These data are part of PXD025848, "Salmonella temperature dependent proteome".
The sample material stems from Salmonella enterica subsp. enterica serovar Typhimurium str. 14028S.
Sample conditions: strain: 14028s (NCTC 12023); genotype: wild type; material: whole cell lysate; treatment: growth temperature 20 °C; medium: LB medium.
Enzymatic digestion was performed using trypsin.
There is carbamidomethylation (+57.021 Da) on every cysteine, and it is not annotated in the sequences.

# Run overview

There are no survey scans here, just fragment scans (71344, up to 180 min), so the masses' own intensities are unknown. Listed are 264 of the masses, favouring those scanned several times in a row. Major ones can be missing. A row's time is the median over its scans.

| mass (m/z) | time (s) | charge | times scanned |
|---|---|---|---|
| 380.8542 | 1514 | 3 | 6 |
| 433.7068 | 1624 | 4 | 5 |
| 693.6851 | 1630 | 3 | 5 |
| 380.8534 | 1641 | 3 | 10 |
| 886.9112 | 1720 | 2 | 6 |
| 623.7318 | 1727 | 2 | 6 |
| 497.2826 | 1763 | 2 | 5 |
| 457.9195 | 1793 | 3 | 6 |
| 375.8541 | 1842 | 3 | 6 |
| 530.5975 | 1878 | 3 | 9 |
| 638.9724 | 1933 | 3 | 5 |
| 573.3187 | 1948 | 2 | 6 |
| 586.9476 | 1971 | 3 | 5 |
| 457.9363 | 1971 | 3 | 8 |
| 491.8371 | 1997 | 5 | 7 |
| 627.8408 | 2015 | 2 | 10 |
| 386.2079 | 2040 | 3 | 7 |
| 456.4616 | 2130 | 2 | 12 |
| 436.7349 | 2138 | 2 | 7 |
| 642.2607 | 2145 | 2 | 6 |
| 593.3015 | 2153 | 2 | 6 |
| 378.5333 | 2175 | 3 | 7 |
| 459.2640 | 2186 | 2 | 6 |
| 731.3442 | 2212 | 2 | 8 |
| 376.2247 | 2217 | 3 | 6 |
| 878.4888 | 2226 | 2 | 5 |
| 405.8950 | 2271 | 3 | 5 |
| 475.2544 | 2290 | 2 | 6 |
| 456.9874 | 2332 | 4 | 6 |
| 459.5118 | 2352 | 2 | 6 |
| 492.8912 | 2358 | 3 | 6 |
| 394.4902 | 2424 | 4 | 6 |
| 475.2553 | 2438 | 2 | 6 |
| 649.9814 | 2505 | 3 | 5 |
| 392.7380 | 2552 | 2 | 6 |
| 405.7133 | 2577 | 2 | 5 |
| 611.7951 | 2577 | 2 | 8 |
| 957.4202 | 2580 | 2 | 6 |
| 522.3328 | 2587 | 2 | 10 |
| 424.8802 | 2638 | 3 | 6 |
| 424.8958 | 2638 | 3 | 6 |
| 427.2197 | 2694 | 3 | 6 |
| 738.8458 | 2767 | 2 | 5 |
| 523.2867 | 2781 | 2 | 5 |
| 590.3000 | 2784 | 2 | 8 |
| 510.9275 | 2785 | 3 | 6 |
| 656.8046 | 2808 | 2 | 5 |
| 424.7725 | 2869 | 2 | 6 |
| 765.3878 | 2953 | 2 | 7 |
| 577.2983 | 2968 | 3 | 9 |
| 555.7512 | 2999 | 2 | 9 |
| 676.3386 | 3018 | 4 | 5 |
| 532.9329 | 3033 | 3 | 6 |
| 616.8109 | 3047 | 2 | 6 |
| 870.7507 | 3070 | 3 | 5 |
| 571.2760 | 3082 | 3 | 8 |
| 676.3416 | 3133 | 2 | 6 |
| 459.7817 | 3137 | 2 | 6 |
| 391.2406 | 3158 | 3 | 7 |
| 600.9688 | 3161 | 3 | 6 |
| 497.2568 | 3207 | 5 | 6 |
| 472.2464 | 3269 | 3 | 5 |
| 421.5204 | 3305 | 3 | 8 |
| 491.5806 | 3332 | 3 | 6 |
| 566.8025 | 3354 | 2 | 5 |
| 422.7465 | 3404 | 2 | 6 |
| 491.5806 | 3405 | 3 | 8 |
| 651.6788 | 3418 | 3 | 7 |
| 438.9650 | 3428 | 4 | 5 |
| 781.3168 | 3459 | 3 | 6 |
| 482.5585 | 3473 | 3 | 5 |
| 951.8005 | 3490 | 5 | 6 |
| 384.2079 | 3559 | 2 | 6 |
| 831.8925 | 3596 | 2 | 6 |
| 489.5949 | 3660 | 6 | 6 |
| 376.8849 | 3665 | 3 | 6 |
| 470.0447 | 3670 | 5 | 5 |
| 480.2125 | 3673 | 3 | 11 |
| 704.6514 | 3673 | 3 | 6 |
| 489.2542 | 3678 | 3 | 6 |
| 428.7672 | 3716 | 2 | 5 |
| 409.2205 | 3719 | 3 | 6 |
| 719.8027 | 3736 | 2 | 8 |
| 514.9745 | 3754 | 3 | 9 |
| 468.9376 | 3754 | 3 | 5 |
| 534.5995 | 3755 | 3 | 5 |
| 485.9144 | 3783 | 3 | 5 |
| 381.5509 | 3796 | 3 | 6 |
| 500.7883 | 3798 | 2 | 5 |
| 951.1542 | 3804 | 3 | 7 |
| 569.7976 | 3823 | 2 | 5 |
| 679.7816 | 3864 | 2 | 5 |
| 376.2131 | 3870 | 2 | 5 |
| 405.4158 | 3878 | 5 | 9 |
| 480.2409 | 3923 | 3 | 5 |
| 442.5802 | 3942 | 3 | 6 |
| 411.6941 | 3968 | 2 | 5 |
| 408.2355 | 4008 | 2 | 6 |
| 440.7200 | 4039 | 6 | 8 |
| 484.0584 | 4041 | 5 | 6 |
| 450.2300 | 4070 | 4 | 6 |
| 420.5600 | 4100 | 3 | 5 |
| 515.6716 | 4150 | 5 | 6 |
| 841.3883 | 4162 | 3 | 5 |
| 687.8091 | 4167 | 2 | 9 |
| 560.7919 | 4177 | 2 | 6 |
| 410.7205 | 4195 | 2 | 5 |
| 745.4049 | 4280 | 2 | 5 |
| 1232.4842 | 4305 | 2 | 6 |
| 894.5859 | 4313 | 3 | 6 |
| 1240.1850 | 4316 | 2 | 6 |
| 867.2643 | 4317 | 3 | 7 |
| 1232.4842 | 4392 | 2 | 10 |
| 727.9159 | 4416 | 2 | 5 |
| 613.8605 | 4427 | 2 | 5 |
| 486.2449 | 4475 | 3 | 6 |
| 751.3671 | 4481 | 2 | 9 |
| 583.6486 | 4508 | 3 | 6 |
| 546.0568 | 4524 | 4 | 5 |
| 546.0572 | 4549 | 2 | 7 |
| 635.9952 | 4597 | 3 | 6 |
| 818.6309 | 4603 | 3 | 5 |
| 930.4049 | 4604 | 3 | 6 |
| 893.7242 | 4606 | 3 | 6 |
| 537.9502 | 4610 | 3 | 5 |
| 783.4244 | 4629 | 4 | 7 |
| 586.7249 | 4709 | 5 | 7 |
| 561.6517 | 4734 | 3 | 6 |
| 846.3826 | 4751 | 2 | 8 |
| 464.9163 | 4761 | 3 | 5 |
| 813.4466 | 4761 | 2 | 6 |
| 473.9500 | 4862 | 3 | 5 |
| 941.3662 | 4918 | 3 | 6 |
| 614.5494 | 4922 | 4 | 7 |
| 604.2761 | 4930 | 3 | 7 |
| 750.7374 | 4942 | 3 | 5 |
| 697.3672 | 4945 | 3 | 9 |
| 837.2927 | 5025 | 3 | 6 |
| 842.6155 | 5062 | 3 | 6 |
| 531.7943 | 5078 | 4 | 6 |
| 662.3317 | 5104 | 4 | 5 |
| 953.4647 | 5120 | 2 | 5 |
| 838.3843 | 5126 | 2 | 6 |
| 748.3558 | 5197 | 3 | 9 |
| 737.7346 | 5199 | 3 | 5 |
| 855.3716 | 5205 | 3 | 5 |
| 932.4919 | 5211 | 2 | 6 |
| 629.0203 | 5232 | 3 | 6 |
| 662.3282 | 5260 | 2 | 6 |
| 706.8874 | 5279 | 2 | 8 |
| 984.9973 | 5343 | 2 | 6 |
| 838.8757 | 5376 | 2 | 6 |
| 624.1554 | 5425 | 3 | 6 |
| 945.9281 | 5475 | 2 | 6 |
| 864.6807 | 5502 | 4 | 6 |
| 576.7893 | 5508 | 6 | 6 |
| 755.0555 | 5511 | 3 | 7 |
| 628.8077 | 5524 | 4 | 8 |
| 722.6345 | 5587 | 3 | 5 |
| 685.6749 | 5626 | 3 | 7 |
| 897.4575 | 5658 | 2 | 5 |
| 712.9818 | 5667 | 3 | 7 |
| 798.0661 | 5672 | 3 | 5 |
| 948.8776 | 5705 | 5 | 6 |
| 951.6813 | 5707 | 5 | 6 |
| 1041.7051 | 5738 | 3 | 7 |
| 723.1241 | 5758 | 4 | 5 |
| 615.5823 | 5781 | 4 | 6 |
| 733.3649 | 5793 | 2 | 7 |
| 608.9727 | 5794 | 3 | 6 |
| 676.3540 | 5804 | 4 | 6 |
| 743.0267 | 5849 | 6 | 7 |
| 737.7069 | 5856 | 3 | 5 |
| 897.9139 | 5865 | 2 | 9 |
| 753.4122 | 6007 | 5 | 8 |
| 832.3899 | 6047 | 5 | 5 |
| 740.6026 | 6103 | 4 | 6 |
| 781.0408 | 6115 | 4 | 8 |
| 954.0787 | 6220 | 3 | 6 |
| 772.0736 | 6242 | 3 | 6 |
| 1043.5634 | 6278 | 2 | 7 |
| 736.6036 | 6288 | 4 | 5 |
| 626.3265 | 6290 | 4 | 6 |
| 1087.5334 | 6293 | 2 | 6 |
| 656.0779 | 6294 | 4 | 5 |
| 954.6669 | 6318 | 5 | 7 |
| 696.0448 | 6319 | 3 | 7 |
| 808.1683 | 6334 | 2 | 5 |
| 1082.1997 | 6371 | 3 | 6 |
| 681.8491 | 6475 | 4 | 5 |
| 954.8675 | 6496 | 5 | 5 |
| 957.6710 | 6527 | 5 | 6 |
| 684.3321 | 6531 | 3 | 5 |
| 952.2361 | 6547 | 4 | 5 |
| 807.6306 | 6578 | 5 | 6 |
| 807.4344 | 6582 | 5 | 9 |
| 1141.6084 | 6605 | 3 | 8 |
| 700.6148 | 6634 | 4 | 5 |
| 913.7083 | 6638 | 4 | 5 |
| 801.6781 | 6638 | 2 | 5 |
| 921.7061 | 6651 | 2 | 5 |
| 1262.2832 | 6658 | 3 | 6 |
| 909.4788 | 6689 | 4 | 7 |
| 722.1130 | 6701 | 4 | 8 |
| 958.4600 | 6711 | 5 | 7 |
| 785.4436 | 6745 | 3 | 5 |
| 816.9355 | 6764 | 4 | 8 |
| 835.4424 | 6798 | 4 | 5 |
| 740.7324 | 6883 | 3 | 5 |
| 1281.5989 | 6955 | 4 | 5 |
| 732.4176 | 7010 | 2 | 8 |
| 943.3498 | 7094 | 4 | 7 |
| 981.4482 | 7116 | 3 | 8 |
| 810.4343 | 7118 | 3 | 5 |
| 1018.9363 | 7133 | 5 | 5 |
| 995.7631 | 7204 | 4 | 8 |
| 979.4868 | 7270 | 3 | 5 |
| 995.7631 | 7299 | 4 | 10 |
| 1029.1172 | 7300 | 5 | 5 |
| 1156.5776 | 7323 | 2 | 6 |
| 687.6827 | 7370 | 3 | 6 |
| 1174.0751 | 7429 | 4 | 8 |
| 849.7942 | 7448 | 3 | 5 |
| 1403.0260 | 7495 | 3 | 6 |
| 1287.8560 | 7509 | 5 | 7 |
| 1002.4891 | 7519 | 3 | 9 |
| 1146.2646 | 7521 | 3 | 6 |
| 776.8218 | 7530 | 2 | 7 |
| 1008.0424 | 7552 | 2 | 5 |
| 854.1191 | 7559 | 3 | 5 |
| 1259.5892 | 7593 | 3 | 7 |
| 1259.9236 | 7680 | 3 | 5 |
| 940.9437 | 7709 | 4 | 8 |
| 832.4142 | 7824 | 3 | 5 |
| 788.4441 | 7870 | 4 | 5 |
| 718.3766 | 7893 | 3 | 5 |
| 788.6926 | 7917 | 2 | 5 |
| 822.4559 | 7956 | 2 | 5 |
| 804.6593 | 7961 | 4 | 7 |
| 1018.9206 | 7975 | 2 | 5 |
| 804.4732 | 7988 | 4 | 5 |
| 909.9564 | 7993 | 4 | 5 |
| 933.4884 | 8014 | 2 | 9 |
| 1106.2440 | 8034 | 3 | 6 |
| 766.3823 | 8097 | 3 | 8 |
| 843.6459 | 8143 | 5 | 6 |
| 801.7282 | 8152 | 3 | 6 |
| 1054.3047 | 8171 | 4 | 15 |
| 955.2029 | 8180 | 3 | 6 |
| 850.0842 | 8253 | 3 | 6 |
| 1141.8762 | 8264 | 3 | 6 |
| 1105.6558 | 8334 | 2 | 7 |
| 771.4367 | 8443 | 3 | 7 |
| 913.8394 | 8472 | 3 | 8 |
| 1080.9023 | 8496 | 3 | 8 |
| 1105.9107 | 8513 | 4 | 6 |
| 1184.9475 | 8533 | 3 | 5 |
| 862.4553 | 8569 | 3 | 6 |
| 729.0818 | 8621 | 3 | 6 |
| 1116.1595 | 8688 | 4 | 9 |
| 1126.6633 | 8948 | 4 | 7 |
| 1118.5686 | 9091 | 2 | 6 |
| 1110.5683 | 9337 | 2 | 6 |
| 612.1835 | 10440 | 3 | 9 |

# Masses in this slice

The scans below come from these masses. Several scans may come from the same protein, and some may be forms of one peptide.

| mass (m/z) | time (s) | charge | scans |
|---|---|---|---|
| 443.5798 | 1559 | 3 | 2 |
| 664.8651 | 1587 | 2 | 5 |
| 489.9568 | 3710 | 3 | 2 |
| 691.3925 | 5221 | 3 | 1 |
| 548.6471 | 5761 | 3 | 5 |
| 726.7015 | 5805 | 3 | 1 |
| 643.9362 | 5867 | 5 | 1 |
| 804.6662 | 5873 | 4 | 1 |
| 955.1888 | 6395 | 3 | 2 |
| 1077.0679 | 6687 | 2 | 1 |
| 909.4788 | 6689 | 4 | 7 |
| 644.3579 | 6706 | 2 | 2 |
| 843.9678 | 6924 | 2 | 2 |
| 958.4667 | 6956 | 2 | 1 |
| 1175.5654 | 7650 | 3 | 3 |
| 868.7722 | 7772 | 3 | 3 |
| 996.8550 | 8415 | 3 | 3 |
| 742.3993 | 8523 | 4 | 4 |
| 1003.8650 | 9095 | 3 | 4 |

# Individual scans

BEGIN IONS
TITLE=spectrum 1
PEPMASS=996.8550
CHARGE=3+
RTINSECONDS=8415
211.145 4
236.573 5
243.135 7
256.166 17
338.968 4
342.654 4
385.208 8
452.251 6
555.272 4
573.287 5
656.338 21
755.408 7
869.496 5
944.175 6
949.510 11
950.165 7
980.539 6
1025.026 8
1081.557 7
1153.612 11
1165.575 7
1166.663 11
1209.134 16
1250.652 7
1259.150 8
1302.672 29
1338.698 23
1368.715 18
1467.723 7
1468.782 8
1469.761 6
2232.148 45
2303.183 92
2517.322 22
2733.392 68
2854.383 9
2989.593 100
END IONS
Potential peptides:
* AALESTLAAITESLKEGDAVQLVGFGTFK with a sodium ion in place of a proton (+21.982 Da) (unlocalised) [40%]
* none of these [60%]
Source protein: DNA-binding protein HU-alpha (hupA, P0A1R6), if the peptide is right
Fragment annotation: y22 = 2303.183; y26 = 2733.392; y21 = 2232.148; y25^2 = 1302.672; y13 = 1338.698; y24 = 2517.322; y6 = 656.338; b3 = 256.166; y11 = 1166.663; y24^2 = 1259.150; b4 = 385.208; internal LE = 243.135; y7 = 755.408; y24-NH3^2 = 1250.652; y4 = 452.251; b6 = 573.287; b6-H2O = 555.272

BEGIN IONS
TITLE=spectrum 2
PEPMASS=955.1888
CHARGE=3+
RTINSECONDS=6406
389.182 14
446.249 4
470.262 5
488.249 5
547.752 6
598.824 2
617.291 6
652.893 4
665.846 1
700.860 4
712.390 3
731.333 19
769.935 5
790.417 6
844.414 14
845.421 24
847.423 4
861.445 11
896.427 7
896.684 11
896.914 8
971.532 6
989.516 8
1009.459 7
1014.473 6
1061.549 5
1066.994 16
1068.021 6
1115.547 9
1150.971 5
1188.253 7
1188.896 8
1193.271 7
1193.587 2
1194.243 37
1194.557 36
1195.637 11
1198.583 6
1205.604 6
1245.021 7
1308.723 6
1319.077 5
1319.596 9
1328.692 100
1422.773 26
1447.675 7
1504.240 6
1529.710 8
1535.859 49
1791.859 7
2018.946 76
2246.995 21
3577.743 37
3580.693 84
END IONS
Potential peptides:
* LLSSGPRAGLNEINLPELQAGSSIMPAK [90%]
Source protein: Aspartate ammonia-lyase (aspA, A0A0F6BAI8)
Fragment annotation: y13 = 1328.692; b15 = 1535.859; b14 = 1422.773; y9-NH3 = 844.414; b12 = 1195.637; y9 = 861.445; y10 = 989.516; y8 = 790.417; b13 = 1308.723; internal LNEI = 470.262; y4 = 446.249; y14-H2O^2 = 712.390

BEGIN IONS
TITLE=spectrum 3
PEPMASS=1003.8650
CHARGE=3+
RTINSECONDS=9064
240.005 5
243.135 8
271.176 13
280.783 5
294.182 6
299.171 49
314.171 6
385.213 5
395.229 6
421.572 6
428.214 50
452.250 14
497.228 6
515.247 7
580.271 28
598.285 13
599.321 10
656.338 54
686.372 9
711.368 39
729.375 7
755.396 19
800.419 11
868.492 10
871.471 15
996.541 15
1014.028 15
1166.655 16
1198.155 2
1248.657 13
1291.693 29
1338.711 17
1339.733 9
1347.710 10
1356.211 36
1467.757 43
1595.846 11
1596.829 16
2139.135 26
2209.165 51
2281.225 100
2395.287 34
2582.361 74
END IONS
Potential peptides:
* (+43.01)-AALESTLAAITESLKEGDAVQLVGFGTFK [85%]
* none of these [15%]
Source protein: DNA-binding protein HU-alpha (hupA, P0A1R6)
Fragment annotation: y22 = 2281.225; y25 = 2582.361; y6 = 656.338; b4 = 428.214; b3 = 299.171; y14 = 1467.757; b7-H2O = 711.368; y26^2 = 1356.211; y25^2 = 1291.693; y20 = 2139.135; y13 = 1338.711; y11 = 1166.655; y9 = 996.541; y4 = 452.250; b6-H2O = 598.285; a3 = 271.176; y15 = 1595.846; b8 = 800.419; y8 = 868.492; y26-NH3^2 = 1347.710; y5 = 599.321; internal LE = 243.135; b5 = 515.247; b7 = 729.375; internal ALE = 314.171; y3 = 395.229; b5-H2O = 497.228; y2 = 294.182

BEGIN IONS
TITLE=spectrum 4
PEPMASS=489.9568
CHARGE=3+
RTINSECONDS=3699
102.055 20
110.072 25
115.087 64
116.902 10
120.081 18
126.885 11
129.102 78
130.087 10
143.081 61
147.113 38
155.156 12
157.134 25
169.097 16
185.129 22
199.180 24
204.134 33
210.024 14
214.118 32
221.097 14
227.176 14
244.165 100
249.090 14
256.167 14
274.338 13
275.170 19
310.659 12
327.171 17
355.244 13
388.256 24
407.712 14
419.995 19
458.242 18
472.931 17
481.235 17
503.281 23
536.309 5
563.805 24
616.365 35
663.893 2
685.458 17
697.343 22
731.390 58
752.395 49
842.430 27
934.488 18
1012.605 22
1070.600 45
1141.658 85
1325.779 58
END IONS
Potential peptides:
* AAALANKELQTIPK [90%]
Source protein: Aspartate ammonia-lyase (aspA, A0A0F6BAI8)
Fragment annotation: y2 = 244.165; y10 = 1141.658; y1-H2O = 129.102; a2 = 115.087; b2 = 143.081; y12 = 1325.779; b8-NH3 = 752.395; y1 = 147.113; b3 = 214.118; internal AL-CO = 157.134; internal AL = 185.129; imm. E = 102.055; internal AAL = 256.167; y1-NH3 = 130.087

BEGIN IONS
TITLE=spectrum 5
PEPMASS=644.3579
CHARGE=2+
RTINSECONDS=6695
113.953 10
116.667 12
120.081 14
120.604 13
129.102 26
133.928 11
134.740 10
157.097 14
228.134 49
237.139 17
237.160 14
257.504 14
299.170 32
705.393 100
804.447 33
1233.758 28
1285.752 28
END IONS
Potential peptides:
* (+43.01)-IAAANVPAFVSGK [40%]
* none of these [60%]
Source protein: DNA-binding protein HU-alpha (hupA, P0A1R6), if the peptide is right
Fragment annotation: y7 = 705.393; b2 = 228.134; y8 = 804.447; b3 = 299.170; a1 = 129.102; b1 = 157.097; imm. F = 120.081

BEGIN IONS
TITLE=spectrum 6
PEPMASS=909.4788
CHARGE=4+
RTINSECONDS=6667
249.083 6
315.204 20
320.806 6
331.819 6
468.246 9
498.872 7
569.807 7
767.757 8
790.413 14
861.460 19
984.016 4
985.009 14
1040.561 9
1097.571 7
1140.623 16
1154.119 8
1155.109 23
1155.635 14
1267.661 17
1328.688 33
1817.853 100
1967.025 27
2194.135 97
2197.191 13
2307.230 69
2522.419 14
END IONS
Compared with scan 2, the neutral mass is about 771.34 Da heavier. The peaks in common include scan 2's y8, y9 and y13. Shifted by that mass: scan 2's b14 to 2194.135 (b20 here), b15 to 2307.230 (b21 here).
Potential peptides:
* ICNDLRLLSSGPRAGLNEINLPELQAGSSIMPAK [60%]
* none of these [40%]
Source protein: Aspartate ammonia-lyase (aspA, A0A0F6BAI8), if the peptide is right
Fragment annotation: b20 = 2194.135; b21 = 2307.230; y13 = 1328.688; b18 = 1967.025; y22^2 = 1155.109; y3 = 315.204; y9 = 861.460; y8 = 790.413; b19^2 = 1040.561; internal PELQ = 468.246; b21^2 = 1154.119; b20^2 = 1097.571; b18^2 = 984.016

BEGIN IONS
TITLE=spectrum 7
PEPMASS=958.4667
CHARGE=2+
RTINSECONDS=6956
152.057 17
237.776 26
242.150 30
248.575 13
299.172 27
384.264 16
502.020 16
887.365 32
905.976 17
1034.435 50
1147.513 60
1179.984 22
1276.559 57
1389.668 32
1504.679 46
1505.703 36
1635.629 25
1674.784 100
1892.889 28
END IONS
Potential peptides:
* LQGIDLELFSSYCQSR [99%]
Source protein: ABC transporter D-alanine-binding periplasmic protein (dalS, Q8ZPA3)
Fragment annotation: y14 = 1674.784; y9 = 1147.513; y10 = 1276.559; y8 = 1034.435; y12 = 1504.679; y7 = 887.365; y11 = 1389.668; b2 = 242.150; b3 = 299.172

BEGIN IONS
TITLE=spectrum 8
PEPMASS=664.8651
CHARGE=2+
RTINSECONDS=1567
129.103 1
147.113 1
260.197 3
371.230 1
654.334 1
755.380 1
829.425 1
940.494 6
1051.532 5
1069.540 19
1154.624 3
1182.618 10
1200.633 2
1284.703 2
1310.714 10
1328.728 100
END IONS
Potential peptides:
* TGRNPQTGKEIK [90%]
Source protein: DNA-binding protein HU-alpha (hupA, P0A1R6)
Fragment annotation: precursor = 1328.728; b10 = 1069.540; b11 = 1182.618; b9 = 940.494; b10-H2O = 1051.532; a11 = 1154.624; y2 = 260.197; y1-H2O = 129.103; y1 = 147.113; b7 = 755.380; y3-H2O = 371.230; b6 = 654.334

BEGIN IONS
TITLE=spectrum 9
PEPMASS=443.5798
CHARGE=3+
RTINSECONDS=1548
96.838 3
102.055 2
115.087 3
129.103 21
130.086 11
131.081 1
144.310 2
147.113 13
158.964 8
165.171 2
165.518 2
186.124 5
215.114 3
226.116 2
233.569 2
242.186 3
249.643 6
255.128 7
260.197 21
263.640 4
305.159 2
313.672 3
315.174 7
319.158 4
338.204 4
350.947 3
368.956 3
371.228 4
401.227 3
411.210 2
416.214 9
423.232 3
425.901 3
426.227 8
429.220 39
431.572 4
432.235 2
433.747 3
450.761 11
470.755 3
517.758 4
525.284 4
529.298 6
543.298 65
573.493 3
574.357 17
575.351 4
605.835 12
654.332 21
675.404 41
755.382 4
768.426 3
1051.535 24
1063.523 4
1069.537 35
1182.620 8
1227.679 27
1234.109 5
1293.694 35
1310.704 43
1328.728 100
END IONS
Same neutral mass as scan 8, at another charge and at about the same time. Shared peaks include scan 8's b6, b7, b10, b11, y1 and y2.
Potential peptides:
* TGRNPQTGKEIK [99%]
Source protein: DNA-binding protein HU-alpha (hupA, P0A1R6)
Fragment annotation: precursor = 1328.728; y6 = 675.404; b4 = 429.220; b10 = 1069.537; y11 = 1227.679; b10-H2O = 1051.535; b6 = 654.332; y2 = 260.197; y1-H2O = 129.103; y5 = 574.357; y1 = 147.113; y11-NH3^2 = 605.835; y1-NH3 = 130.086; y8^2 = 450.761; internal TGKE = 416.214; b11 = 1182.620; b3 = 315.174; b5-NH3^2 = 255.128; internal GK = 186.124; b7 = 755.382; y3-H2O = 371.228; b6-NH3^2 = 319.158; b5^2 = 263.640; y6^2 = 338.204; a4 = 401.227; y2-H2O = 242.186; b4^2 = 215.114; b9^2 = 470.755; b4-H2O = 411.210; internal PQ = 226.116; imm. E = 102.055; a2 = 131.081

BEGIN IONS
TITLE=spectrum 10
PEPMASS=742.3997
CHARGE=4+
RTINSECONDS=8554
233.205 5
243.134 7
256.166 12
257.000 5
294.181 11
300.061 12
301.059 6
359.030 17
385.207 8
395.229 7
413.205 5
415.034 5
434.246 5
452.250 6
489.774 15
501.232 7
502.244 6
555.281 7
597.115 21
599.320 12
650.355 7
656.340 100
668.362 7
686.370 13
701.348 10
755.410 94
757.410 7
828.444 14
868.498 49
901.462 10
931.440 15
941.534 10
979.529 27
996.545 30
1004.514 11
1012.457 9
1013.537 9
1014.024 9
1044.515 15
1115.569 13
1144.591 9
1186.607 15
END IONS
Against scan 3, the neutral mass is about 43.00 Da lighter. Recurring here: that scan's y2, y3, y4, y5, y6, y8 and y9. Shifted by that mass: scan 3's b3 to 256.166, b4 to 385.207, b7 to 686.370, b8 to 757.410.
Potential peptides:
* AALESTLAAITESLKEGDAVQLVGFGTFK [99%]
Source protein: DNA-binding protein HU-alpha (hupA, P0A1R6)
Fragment annotation: y6 = 656.340; y7 = 755.410; y8 = 868.498; y9 = 996.545; y9-NH3 = 979.529; y9-H2O^2 = 489.774; b9 = 828.444; b7 = 686.370; y5 = 599.320; b3 = 256.166; y2 = 294.181; y19-H2O^2 = 1004.514; b10 = 941.534; y19^2 = 1013.537; b4 = 385.207; internal LE = 243.134; b7-H2O = 668.362; b6-H2O = 555.281; b8 = 757.410; y3 = 395.229; y4 = 452.250; y4-H2O = 434.246

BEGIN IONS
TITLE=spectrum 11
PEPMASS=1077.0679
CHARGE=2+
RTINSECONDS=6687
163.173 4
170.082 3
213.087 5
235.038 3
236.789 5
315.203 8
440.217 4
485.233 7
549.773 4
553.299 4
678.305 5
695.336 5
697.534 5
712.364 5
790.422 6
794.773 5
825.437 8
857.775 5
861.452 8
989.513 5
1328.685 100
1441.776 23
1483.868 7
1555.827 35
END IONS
Compared with scan 2, the neutral mass is about 710.42 Da lighter. Recurring here: that scan's y8, y9, y10 and y13. Moved by the same mass: that scan's b14 to 712.364 (b7 here), b15 to 825.437 (b8 here).
Potential peptides:
* AGLNEINLPELQAGSSIMPAK [90%]
Source protein: Aspartate ammonia-lyase (aspA, A0A0F6BAI8)
Fragment annotation: y13 = 1328.685; y15 = 1555.827; y14 = 1441.776; y9 = 861.452; y3 = 315.203; b8 = 825.437; b5 = 485.233; y8 = 790.422; b7-NH3 = 695.336; b7 = 712.364; y10 = 989.513

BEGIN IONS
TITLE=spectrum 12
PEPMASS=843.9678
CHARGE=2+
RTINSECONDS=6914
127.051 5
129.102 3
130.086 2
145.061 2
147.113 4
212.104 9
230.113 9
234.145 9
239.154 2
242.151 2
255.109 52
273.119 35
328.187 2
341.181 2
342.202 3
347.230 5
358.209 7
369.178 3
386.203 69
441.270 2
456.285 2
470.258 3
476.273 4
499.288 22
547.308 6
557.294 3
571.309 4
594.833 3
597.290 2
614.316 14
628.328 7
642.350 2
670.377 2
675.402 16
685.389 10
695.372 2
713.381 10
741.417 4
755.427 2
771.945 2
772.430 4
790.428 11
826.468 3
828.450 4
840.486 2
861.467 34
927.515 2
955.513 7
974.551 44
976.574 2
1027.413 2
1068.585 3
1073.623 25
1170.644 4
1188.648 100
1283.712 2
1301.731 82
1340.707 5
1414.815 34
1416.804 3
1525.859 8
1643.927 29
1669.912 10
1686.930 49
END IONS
Potential peptides:
* (+43.01)-TQLIDVIADKAELSK [90%]
Source protein: DNA-binding protein HU-alpha (hupA, P0A1R6)
Fragment annotation: y11 = 1188.648; y12 = 1301.731; b3 = 386.203; b2-H2O = 255.109; precursor = 1686.930; y9 = 974.551; b2 = 273.119; y13 = 1414.815; y8 = 861.467; y10 = 1073.623; b4 = 499.288; y6 = 675.402; b5 = 614.316; y7 = 790.428; b6 = 713.381; a6 = 685.389; y2 = 234.145; y14-NH3 = 1525.859; a3 = 358.209; y5 = 547.308; b12 = 1340.707; y3 = 347.230; y1 = 147.113; y4 = 476.273; y11-H2O = 1170.644; b3-NH3 = 369.178; b7 = 826.468; y11^2 = 594.833; y1-H2O = 129.102; internal LID = 342.202; internal QLID = 470.258; internal LIDV = 441.270; y12-H2O = 1283.712; y14^2 = 771.945; internal QL = 242.151; b5-NH3 = 597.290; y1-NH3 = 130.086; b6-H2O = 695.372; internal IDV = 328.187; b1 = 145.061

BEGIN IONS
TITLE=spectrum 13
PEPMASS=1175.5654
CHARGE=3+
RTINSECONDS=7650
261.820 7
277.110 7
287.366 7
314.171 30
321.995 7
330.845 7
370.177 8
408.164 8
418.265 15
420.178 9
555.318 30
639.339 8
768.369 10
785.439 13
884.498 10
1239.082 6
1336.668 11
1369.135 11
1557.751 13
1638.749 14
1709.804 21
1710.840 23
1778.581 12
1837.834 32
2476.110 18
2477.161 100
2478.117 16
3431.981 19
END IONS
Potential peptides:
* LAEVTGFACVPAEDLIEATSDCGAYVMVHSALK [90%]
Source protein: Aspartate ammonia-lyase (aspA, A0A0F6BAI8)
Fragment annotation: y23 = 2477.161; b3 = 314.171; y5 = 555.318; y16 = 1709.804; b24 = 2478.117; y4 = 418.265; y15 = 1638.749; y7 = 785.439; y8 = 884.498; y23^2 = 1239.082

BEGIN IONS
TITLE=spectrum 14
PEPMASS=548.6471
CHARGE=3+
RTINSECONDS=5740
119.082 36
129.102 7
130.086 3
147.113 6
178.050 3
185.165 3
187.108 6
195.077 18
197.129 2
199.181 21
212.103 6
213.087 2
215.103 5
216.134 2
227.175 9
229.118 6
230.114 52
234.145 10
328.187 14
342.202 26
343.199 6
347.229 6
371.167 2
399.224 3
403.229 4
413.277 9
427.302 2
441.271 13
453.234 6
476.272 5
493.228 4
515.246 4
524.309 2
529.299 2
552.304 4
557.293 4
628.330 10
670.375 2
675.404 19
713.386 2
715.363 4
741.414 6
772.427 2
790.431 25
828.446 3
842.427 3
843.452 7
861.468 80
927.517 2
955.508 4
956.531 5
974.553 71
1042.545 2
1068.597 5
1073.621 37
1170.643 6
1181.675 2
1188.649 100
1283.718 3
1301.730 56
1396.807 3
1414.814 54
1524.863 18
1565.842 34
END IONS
Compared with scan 12, this peptide measures about 43.00 Da lighter. The peaks in common include scan 12's y6, y7, y8, y9, y10, y11, y12 and y13. Shifted by that mass: scan 12's b2 to 230.114, b3 to 343.199, b6 to 670.375.
Potential peptides:
* TQLIDVIADKAELSK [99%]
Source protein: DNA-binding protein HU-alpha (hupA, P0A1R6)
Fragment annotation: y11 = 1188.649; y8 = 861.468; y9 = 974.553; y12 = 1301.730; y13 = 1414.814; b2 = 230.114; y10 = 1073.621; internal LID = 342.202; y7 = 790.431; internal LI-CO = 199.181; y6 = 675.404; y14-H2O = 1524.863; internal IDV = 328.187; internal LIDV = 441.271; y2 = 234.145; internal LI = 227.175; y8-H2O = 843.452; y1-H2O = 129.102; internal DV-CO = 187.108; b3 = 343.199; b2-H2O = 212.103; y3 = 347.229; y1 = 147.113; internal ID = 229.118; y11-H2O = 1170.643; y4 = 476.272; internal DV = 215.103; y1-NH3 = 130.086; y12-H2O = 1283.718; internal DVIA = 399.224; y13-H2O = 1396.807; b6 = 670.375; y5-H2O = 529.299; y2-H2O = 216.134; b2-NH3 = 213.087; y7-H2O = 772.427

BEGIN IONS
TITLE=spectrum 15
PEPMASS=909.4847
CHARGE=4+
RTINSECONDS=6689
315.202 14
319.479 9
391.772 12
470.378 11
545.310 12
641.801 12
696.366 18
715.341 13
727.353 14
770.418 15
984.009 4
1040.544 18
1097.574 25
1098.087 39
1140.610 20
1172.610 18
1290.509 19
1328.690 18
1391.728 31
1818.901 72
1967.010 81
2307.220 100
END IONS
Relative to scan 2, the neutral mass is about 771.37 Da heavier. Recurring here: scan 2's y13. Moved by the same mass: that scan's b12 to 1967.010 (b18 here), b15 to 2307.220 (b21 here).
Potential peptides:
* ICNDLRLLSSGPRAGLNEINLPELQAGSSIMPAK [60%]
* none of these [40%]
Source protein: Aspartate ammonia-lyase (aspA, A0A0F6BAI8), if the peptide is right
Fragment annotation: b21 = 2307.220; b18 = 1967.010; b20^2 = 1097.574; y13 = 1328.690; b10 = 1172.610; b19^2 = 1040.544; y22^3 = 770.418; y3 = 315.202; b18^2 = 984.009

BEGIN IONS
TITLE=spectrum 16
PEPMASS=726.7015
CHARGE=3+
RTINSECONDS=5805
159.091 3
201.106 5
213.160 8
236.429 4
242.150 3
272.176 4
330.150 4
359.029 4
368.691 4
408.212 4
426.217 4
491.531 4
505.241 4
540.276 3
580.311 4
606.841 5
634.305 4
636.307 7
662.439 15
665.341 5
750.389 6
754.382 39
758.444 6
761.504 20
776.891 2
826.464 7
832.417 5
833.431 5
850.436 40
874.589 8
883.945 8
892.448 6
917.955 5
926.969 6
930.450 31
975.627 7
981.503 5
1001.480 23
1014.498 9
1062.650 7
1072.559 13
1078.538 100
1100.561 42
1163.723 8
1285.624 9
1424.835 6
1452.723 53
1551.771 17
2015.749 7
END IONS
Potential peptides:
* MGRTQLQDAVPMTLGQEFR [90%]
Source protein: Aspartate ammonia-lyase (aspA, A0A0F6BAI8)
Fragment annotation: y9 = 1078.538; b10 = 1100.561; y7 = 850.436; b8 = 930.450; b9 = 1001.480; a10 = 1072.559; y5 = 636.307; y7-H2O = 832.417; y7-NH3 = 833.431; b7^2 = 408.212; y10-H2O^2 = 580.311; internal QL = 242.150
Probably mixed in: RLPDNSAPYTSTIVFLVRK (3+, m/z 726.41): b7 = 754.382; y6 = 761.504; y7 = 874.589; y8 = 975.627; b9 = 1014.498

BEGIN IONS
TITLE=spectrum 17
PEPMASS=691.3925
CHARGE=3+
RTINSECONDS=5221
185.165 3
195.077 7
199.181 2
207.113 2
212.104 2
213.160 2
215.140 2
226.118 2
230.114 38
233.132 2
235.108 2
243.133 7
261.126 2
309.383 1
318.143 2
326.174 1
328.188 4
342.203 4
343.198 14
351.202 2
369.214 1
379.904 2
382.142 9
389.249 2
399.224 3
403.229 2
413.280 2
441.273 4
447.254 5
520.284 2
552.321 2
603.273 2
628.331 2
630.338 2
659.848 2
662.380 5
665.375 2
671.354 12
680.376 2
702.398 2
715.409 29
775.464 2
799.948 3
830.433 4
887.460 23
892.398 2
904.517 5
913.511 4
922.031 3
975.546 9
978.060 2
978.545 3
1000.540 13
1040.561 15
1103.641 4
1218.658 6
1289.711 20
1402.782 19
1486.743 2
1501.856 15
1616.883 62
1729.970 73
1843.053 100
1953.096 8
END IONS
Relative to scan 14, this peptide measures about 428.24 Da heavier. Recurring here: scan 14's b2 and b3. Shifted by that mass: scan 14's y2 to 662.380 (y6 here), y3 to 775.464 (y7 here), y4 to 904.517 (y8 here), y6 to 1103.641 (y10 here), y7 to 1218.658 (y11 here).
Potential peptides:
* TQLIDVIADKAELSKTQAK [99%]
Source protein: DNA-binding protein HU-alpha (hupA, P0A1R6)
Fragment annotation: y17 = 1843.053; y16 = 1729.970; y15 = 1616.883; b2 = 230.114; y12 = 1289.711; y13 = 1402.782; y14 = 1501.856; b3 = 343.198; y9 = 975.546; y18-H2O = 1953.096; internal EL = 243.133; y11 = 1218.658; y6 = 662.380; y4 = 447.254; y8 = 904.517; y10 = 1103.641; internal LID = 342.203; internal LIDV = 441.273; internal IDV = 328.188; y17-NH3^2 = 913.511; y17^2 = 922.031; internal VI-CO = 185.165; internal DVIA = 399.224; y15-H2O^2 = 799.948; y7 = 775.464; b2-H2O = 212.104; y10^2 = 552.321; internal VI = 213.160; internal EL-CO = 215.140; b3-NH3 = 326.174

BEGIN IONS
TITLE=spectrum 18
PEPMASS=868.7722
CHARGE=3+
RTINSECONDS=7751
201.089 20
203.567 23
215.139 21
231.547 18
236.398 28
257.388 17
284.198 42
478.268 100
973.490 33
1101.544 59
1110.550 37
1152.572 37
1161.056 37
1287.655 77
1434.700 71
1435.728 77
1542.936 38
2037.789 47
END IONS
Potential peptides:
* GLLTEAELDDIFSVQNLMHPAYK [90%]
Source protein: Aspartate ammonia-lyase (aspA, A0A0F6BAI8)
Fragment annotation: y4 = 478.268; y11 = 1287.655; y12 = 1434.700; y9 = 1101.544; b3 = 284.198; y20^2 = 1161.056; y19^2 = 1110.550; b11-H2O = 1152.572; y8 = 973.490; internal LT = 215.139; internal EA = 201.089

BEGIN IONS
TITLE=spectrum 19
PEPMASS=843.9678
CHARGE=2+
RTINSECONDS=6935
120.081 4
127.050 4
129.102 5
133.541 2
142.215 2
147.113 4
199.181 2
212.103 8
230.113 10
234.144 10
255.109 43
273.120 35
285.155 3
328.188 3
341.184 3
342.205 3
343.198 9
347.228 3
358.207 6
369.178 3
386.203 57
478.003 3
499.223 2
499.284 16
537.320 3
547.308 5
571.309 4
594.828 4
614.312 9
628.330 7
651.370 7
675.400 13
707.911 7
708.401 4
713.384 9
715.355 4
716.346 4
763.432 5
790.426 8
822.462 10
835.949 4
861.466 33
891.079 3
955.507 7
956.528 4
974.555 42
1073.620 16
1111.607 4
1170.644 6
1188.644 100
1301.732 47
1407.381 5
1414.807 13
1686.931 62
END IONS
Same precursor as scan 12 and at about the same time. Shared peaks include that scan's y7, y8, y9, y10, y11, y11^2, y12 and y13.
Potential peptides:
* (+43.01)-TQLIDVIADKAELSK [90%]
Source protein: DNA-binding protein HU-alpha (hupA, P0A1R6)
Fragment annotation: y11 = 1188.644; precursor = 1686.931; b3 = 386.203; y12 = 1301.732; b2-H2O = 255.109; y9 = 974.555; b2 = 273.120; y8 = 861.466; b4 = 499.284; y10 = 1073.620; y13 = 1414.807; y6 = 675.400; y2 = 234.144; b5 = 614.312; b6 = 713.384; y7 = 790.426; y12^2 = 651.370; y13^2 = 707.911; y11-H2O = 1170.644; a3 = 358.207; y5 = 547.308; y1-H2O = 129.102; y14-NH3^2 = 763.432; y1 = 147.113; y11^2 = 594.828; y3 = 347.228; internal LID = 342.205; internal IDV = 328.188; b3-NH3 = 369.178; y10^2 = 537.320

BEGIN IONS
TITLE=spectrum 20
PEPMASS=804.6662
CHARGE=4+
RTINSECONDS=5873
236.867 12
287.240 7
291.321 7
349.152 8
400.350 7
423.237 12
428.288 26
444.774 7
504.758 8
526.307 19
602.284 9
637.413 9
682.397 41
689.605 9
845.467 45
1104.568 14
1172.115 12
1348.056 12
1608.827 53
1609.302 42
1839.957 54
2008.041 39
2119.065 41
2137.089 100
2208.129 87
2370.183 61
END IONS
Potential peptides:
* SNNIRIEEDLLGTREVPAEAYYGVHTLR [90%]
Source protein: Aspartate ammonia-lyase (aspA, A0A0F6BAI8)
Fragment annotation: b19 = 2137.089; b20 = 2208.129; b16 = 1839.957; y7 = 845.467; b19-H2O = 2119.065; y6 = 682.397; b18 = 2008.041; y4 = 526.307; b20^2 = 1104.568; y7^2 = 423.237; y8^2 = 504.758

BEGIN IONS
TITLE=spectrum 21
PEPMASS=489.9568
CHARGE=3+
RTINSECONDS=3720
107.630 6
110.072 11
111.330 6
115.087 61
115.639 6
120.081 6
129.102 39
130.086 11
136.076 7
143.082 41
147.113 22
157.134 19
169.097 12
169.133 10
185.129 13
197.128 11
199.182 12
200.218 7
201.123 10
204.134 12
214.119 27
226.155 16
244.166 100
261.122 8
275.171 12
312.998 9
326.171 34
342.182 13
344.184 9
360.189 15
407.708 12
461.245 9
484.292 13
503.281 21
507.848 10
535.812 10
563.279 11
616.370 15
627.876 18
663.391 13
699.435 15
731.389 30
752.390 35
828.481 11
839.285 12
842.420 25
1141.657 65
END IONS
Same precursor as scan 4 and at about the same time. Shared peaks include that scan's b2, b3, y1, y2 and y10.
Potential peptides:
* AAALANKELQTIPK [99%]
Source protein: Aspartate ammonia-lyase (aspA, A0A0F6BAI8)
Fragment annotation: y2 = 244.166; y10 = 1141.657; a2 = 115.087; b2 = 143.082; y1-H2O = 129.102; b8-NH3 = 752.390; b3 = 214.119; y1 = 147.113; internal AL-CO = 157.134; y11^2 = 627.876; y2-H2O = 226.155; y6 = 699.435; y12^2 = 663.391; internal AL = 185.129; y7 = 828.481; y1-NH3 = 130.086; y9^2 = 535.812

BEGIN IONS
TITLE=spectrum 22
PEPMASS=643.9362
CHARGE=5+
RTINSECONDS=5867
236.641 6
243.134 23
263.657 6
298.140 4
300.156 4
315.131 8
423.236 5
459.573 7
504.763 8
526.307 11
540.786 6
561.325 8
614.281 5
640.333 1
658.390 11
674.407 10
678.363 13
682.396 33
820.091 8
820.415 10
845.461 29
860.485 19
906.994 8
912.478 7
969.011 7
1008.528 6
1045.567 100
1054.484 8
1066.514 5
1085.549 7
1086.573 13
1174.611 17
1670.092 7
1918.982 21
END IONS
Same neutral mass as scan 20, in a different charge state and at about the same time. Recurring here: that scan's y4, y6, y7, y7^2 and y8^2.
Potential peptides:
* SNNIRIEEDLLGTREVPAEAYYGVHTLR [90%]
Source protein: Aspartate ammonia-lyase (aspA, A0A0F6BAI8)
Fragment annotation: y6 = 682.396; y7 = 845.461; y17 = 1918.982; y4 = 526.307; b9-NH3 = 1054.484; y8^2 = 504.763; y12^3 = 459.573; b17^2 = 969.011; y8 = 1008.528; y4^2 = 263.657; y7^2 = 423.236; internal PAE = 298.140; y11^2 = 640.333

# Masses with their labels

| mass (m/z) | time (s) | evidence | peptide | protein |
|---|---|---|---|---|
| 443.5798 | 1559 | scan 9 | TGRNPQTGKEIK | hupA |
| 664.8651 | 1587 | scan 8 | TGRNPQTGKEIK | hupA |
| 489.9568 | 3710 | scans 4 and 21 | AAALANKELQTIPK | aspA |
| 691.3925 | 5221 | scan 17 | TQLIDVIADKAELSKTQAK | hupA |
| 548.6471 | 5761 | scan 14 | TQLIDVIADKAELSK | hupA |
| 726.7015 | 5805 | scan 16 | MGRTQLQDAVPMTLGQEFR | aspA |
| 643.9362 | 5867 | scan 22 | SNNIRIEEDLLGTREVPAEAYYGVHTLR | aspA |
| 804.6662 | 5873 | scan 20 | SNNIRIEEDLLGTREVPAEAYYGVHTLR | aspA |
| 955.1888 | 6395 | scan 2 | LLSSGPRAGLNEINLPELQAGSSIMPAK | aspA |
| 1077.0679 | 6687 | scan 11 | AGLNEINLPELQAGSSIMPAK | aspA |
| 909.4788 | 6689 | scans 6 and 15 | ICNDLRLLSSGPRAGLNEINLPELQAGSSIMPAK (uncertain) | aspA, if the peptide is right |
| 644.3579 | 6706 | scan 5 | (+43.01)-IAAANVPAFVSGK (only a guess) | hupA, if the peptide is right |
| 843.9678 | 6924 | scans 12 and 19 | (+43.01)-TQLIDVIADKAELSK | hupA |
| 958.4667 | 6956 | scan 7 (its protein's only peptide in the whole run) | LQGIDLELFSSYCQSR | dalS (rests on one peptide) |
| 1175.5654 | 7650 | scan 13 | LAEVTGFACVPAEDLIEATSDCGAYVMVHSALK | aspA |
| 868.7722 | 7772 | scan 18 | GLLTEAELDDIFSVQNLMHPAYK | aspA |
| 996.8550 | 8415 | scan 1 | AALESTLAAITESLKEGDAVQLVGFGTFK, carrying a sodium ion in place of a proton (+21.982 Da) at an undetermined site (only a guess) | hupA, if the peptide is right |
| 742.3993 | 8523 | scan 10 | AALESTLAAITESLKEGDAVQLVGFGTFK | hupA |
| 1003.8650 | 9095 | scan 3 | (+43.01)-AALESTLAAITESLKEGDAVQLVGFGTFK | hupA |

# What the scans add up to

- Scans 2, 4, 11, 13, 16, 18, 20, 21 and 22: 7 peptides of Aspartate ammonia-lyase (aspA, A0A0F6BAI8). These scans cover residues 2-29, 57-70, 187-205, 253-285, 300-327 and 446-468 of its 478 residues. Scans 6 and 15 may belong here too.
- Scans 3, 8, 9, 10, 12, 14, 17 and 19: 4 peptides of DNA-binding protein HU-alpha (hupA, P0A1R6). These scans cover residues 4-51 and 59-70 of its 90 residues. Scans 1 and 5 may belong here too.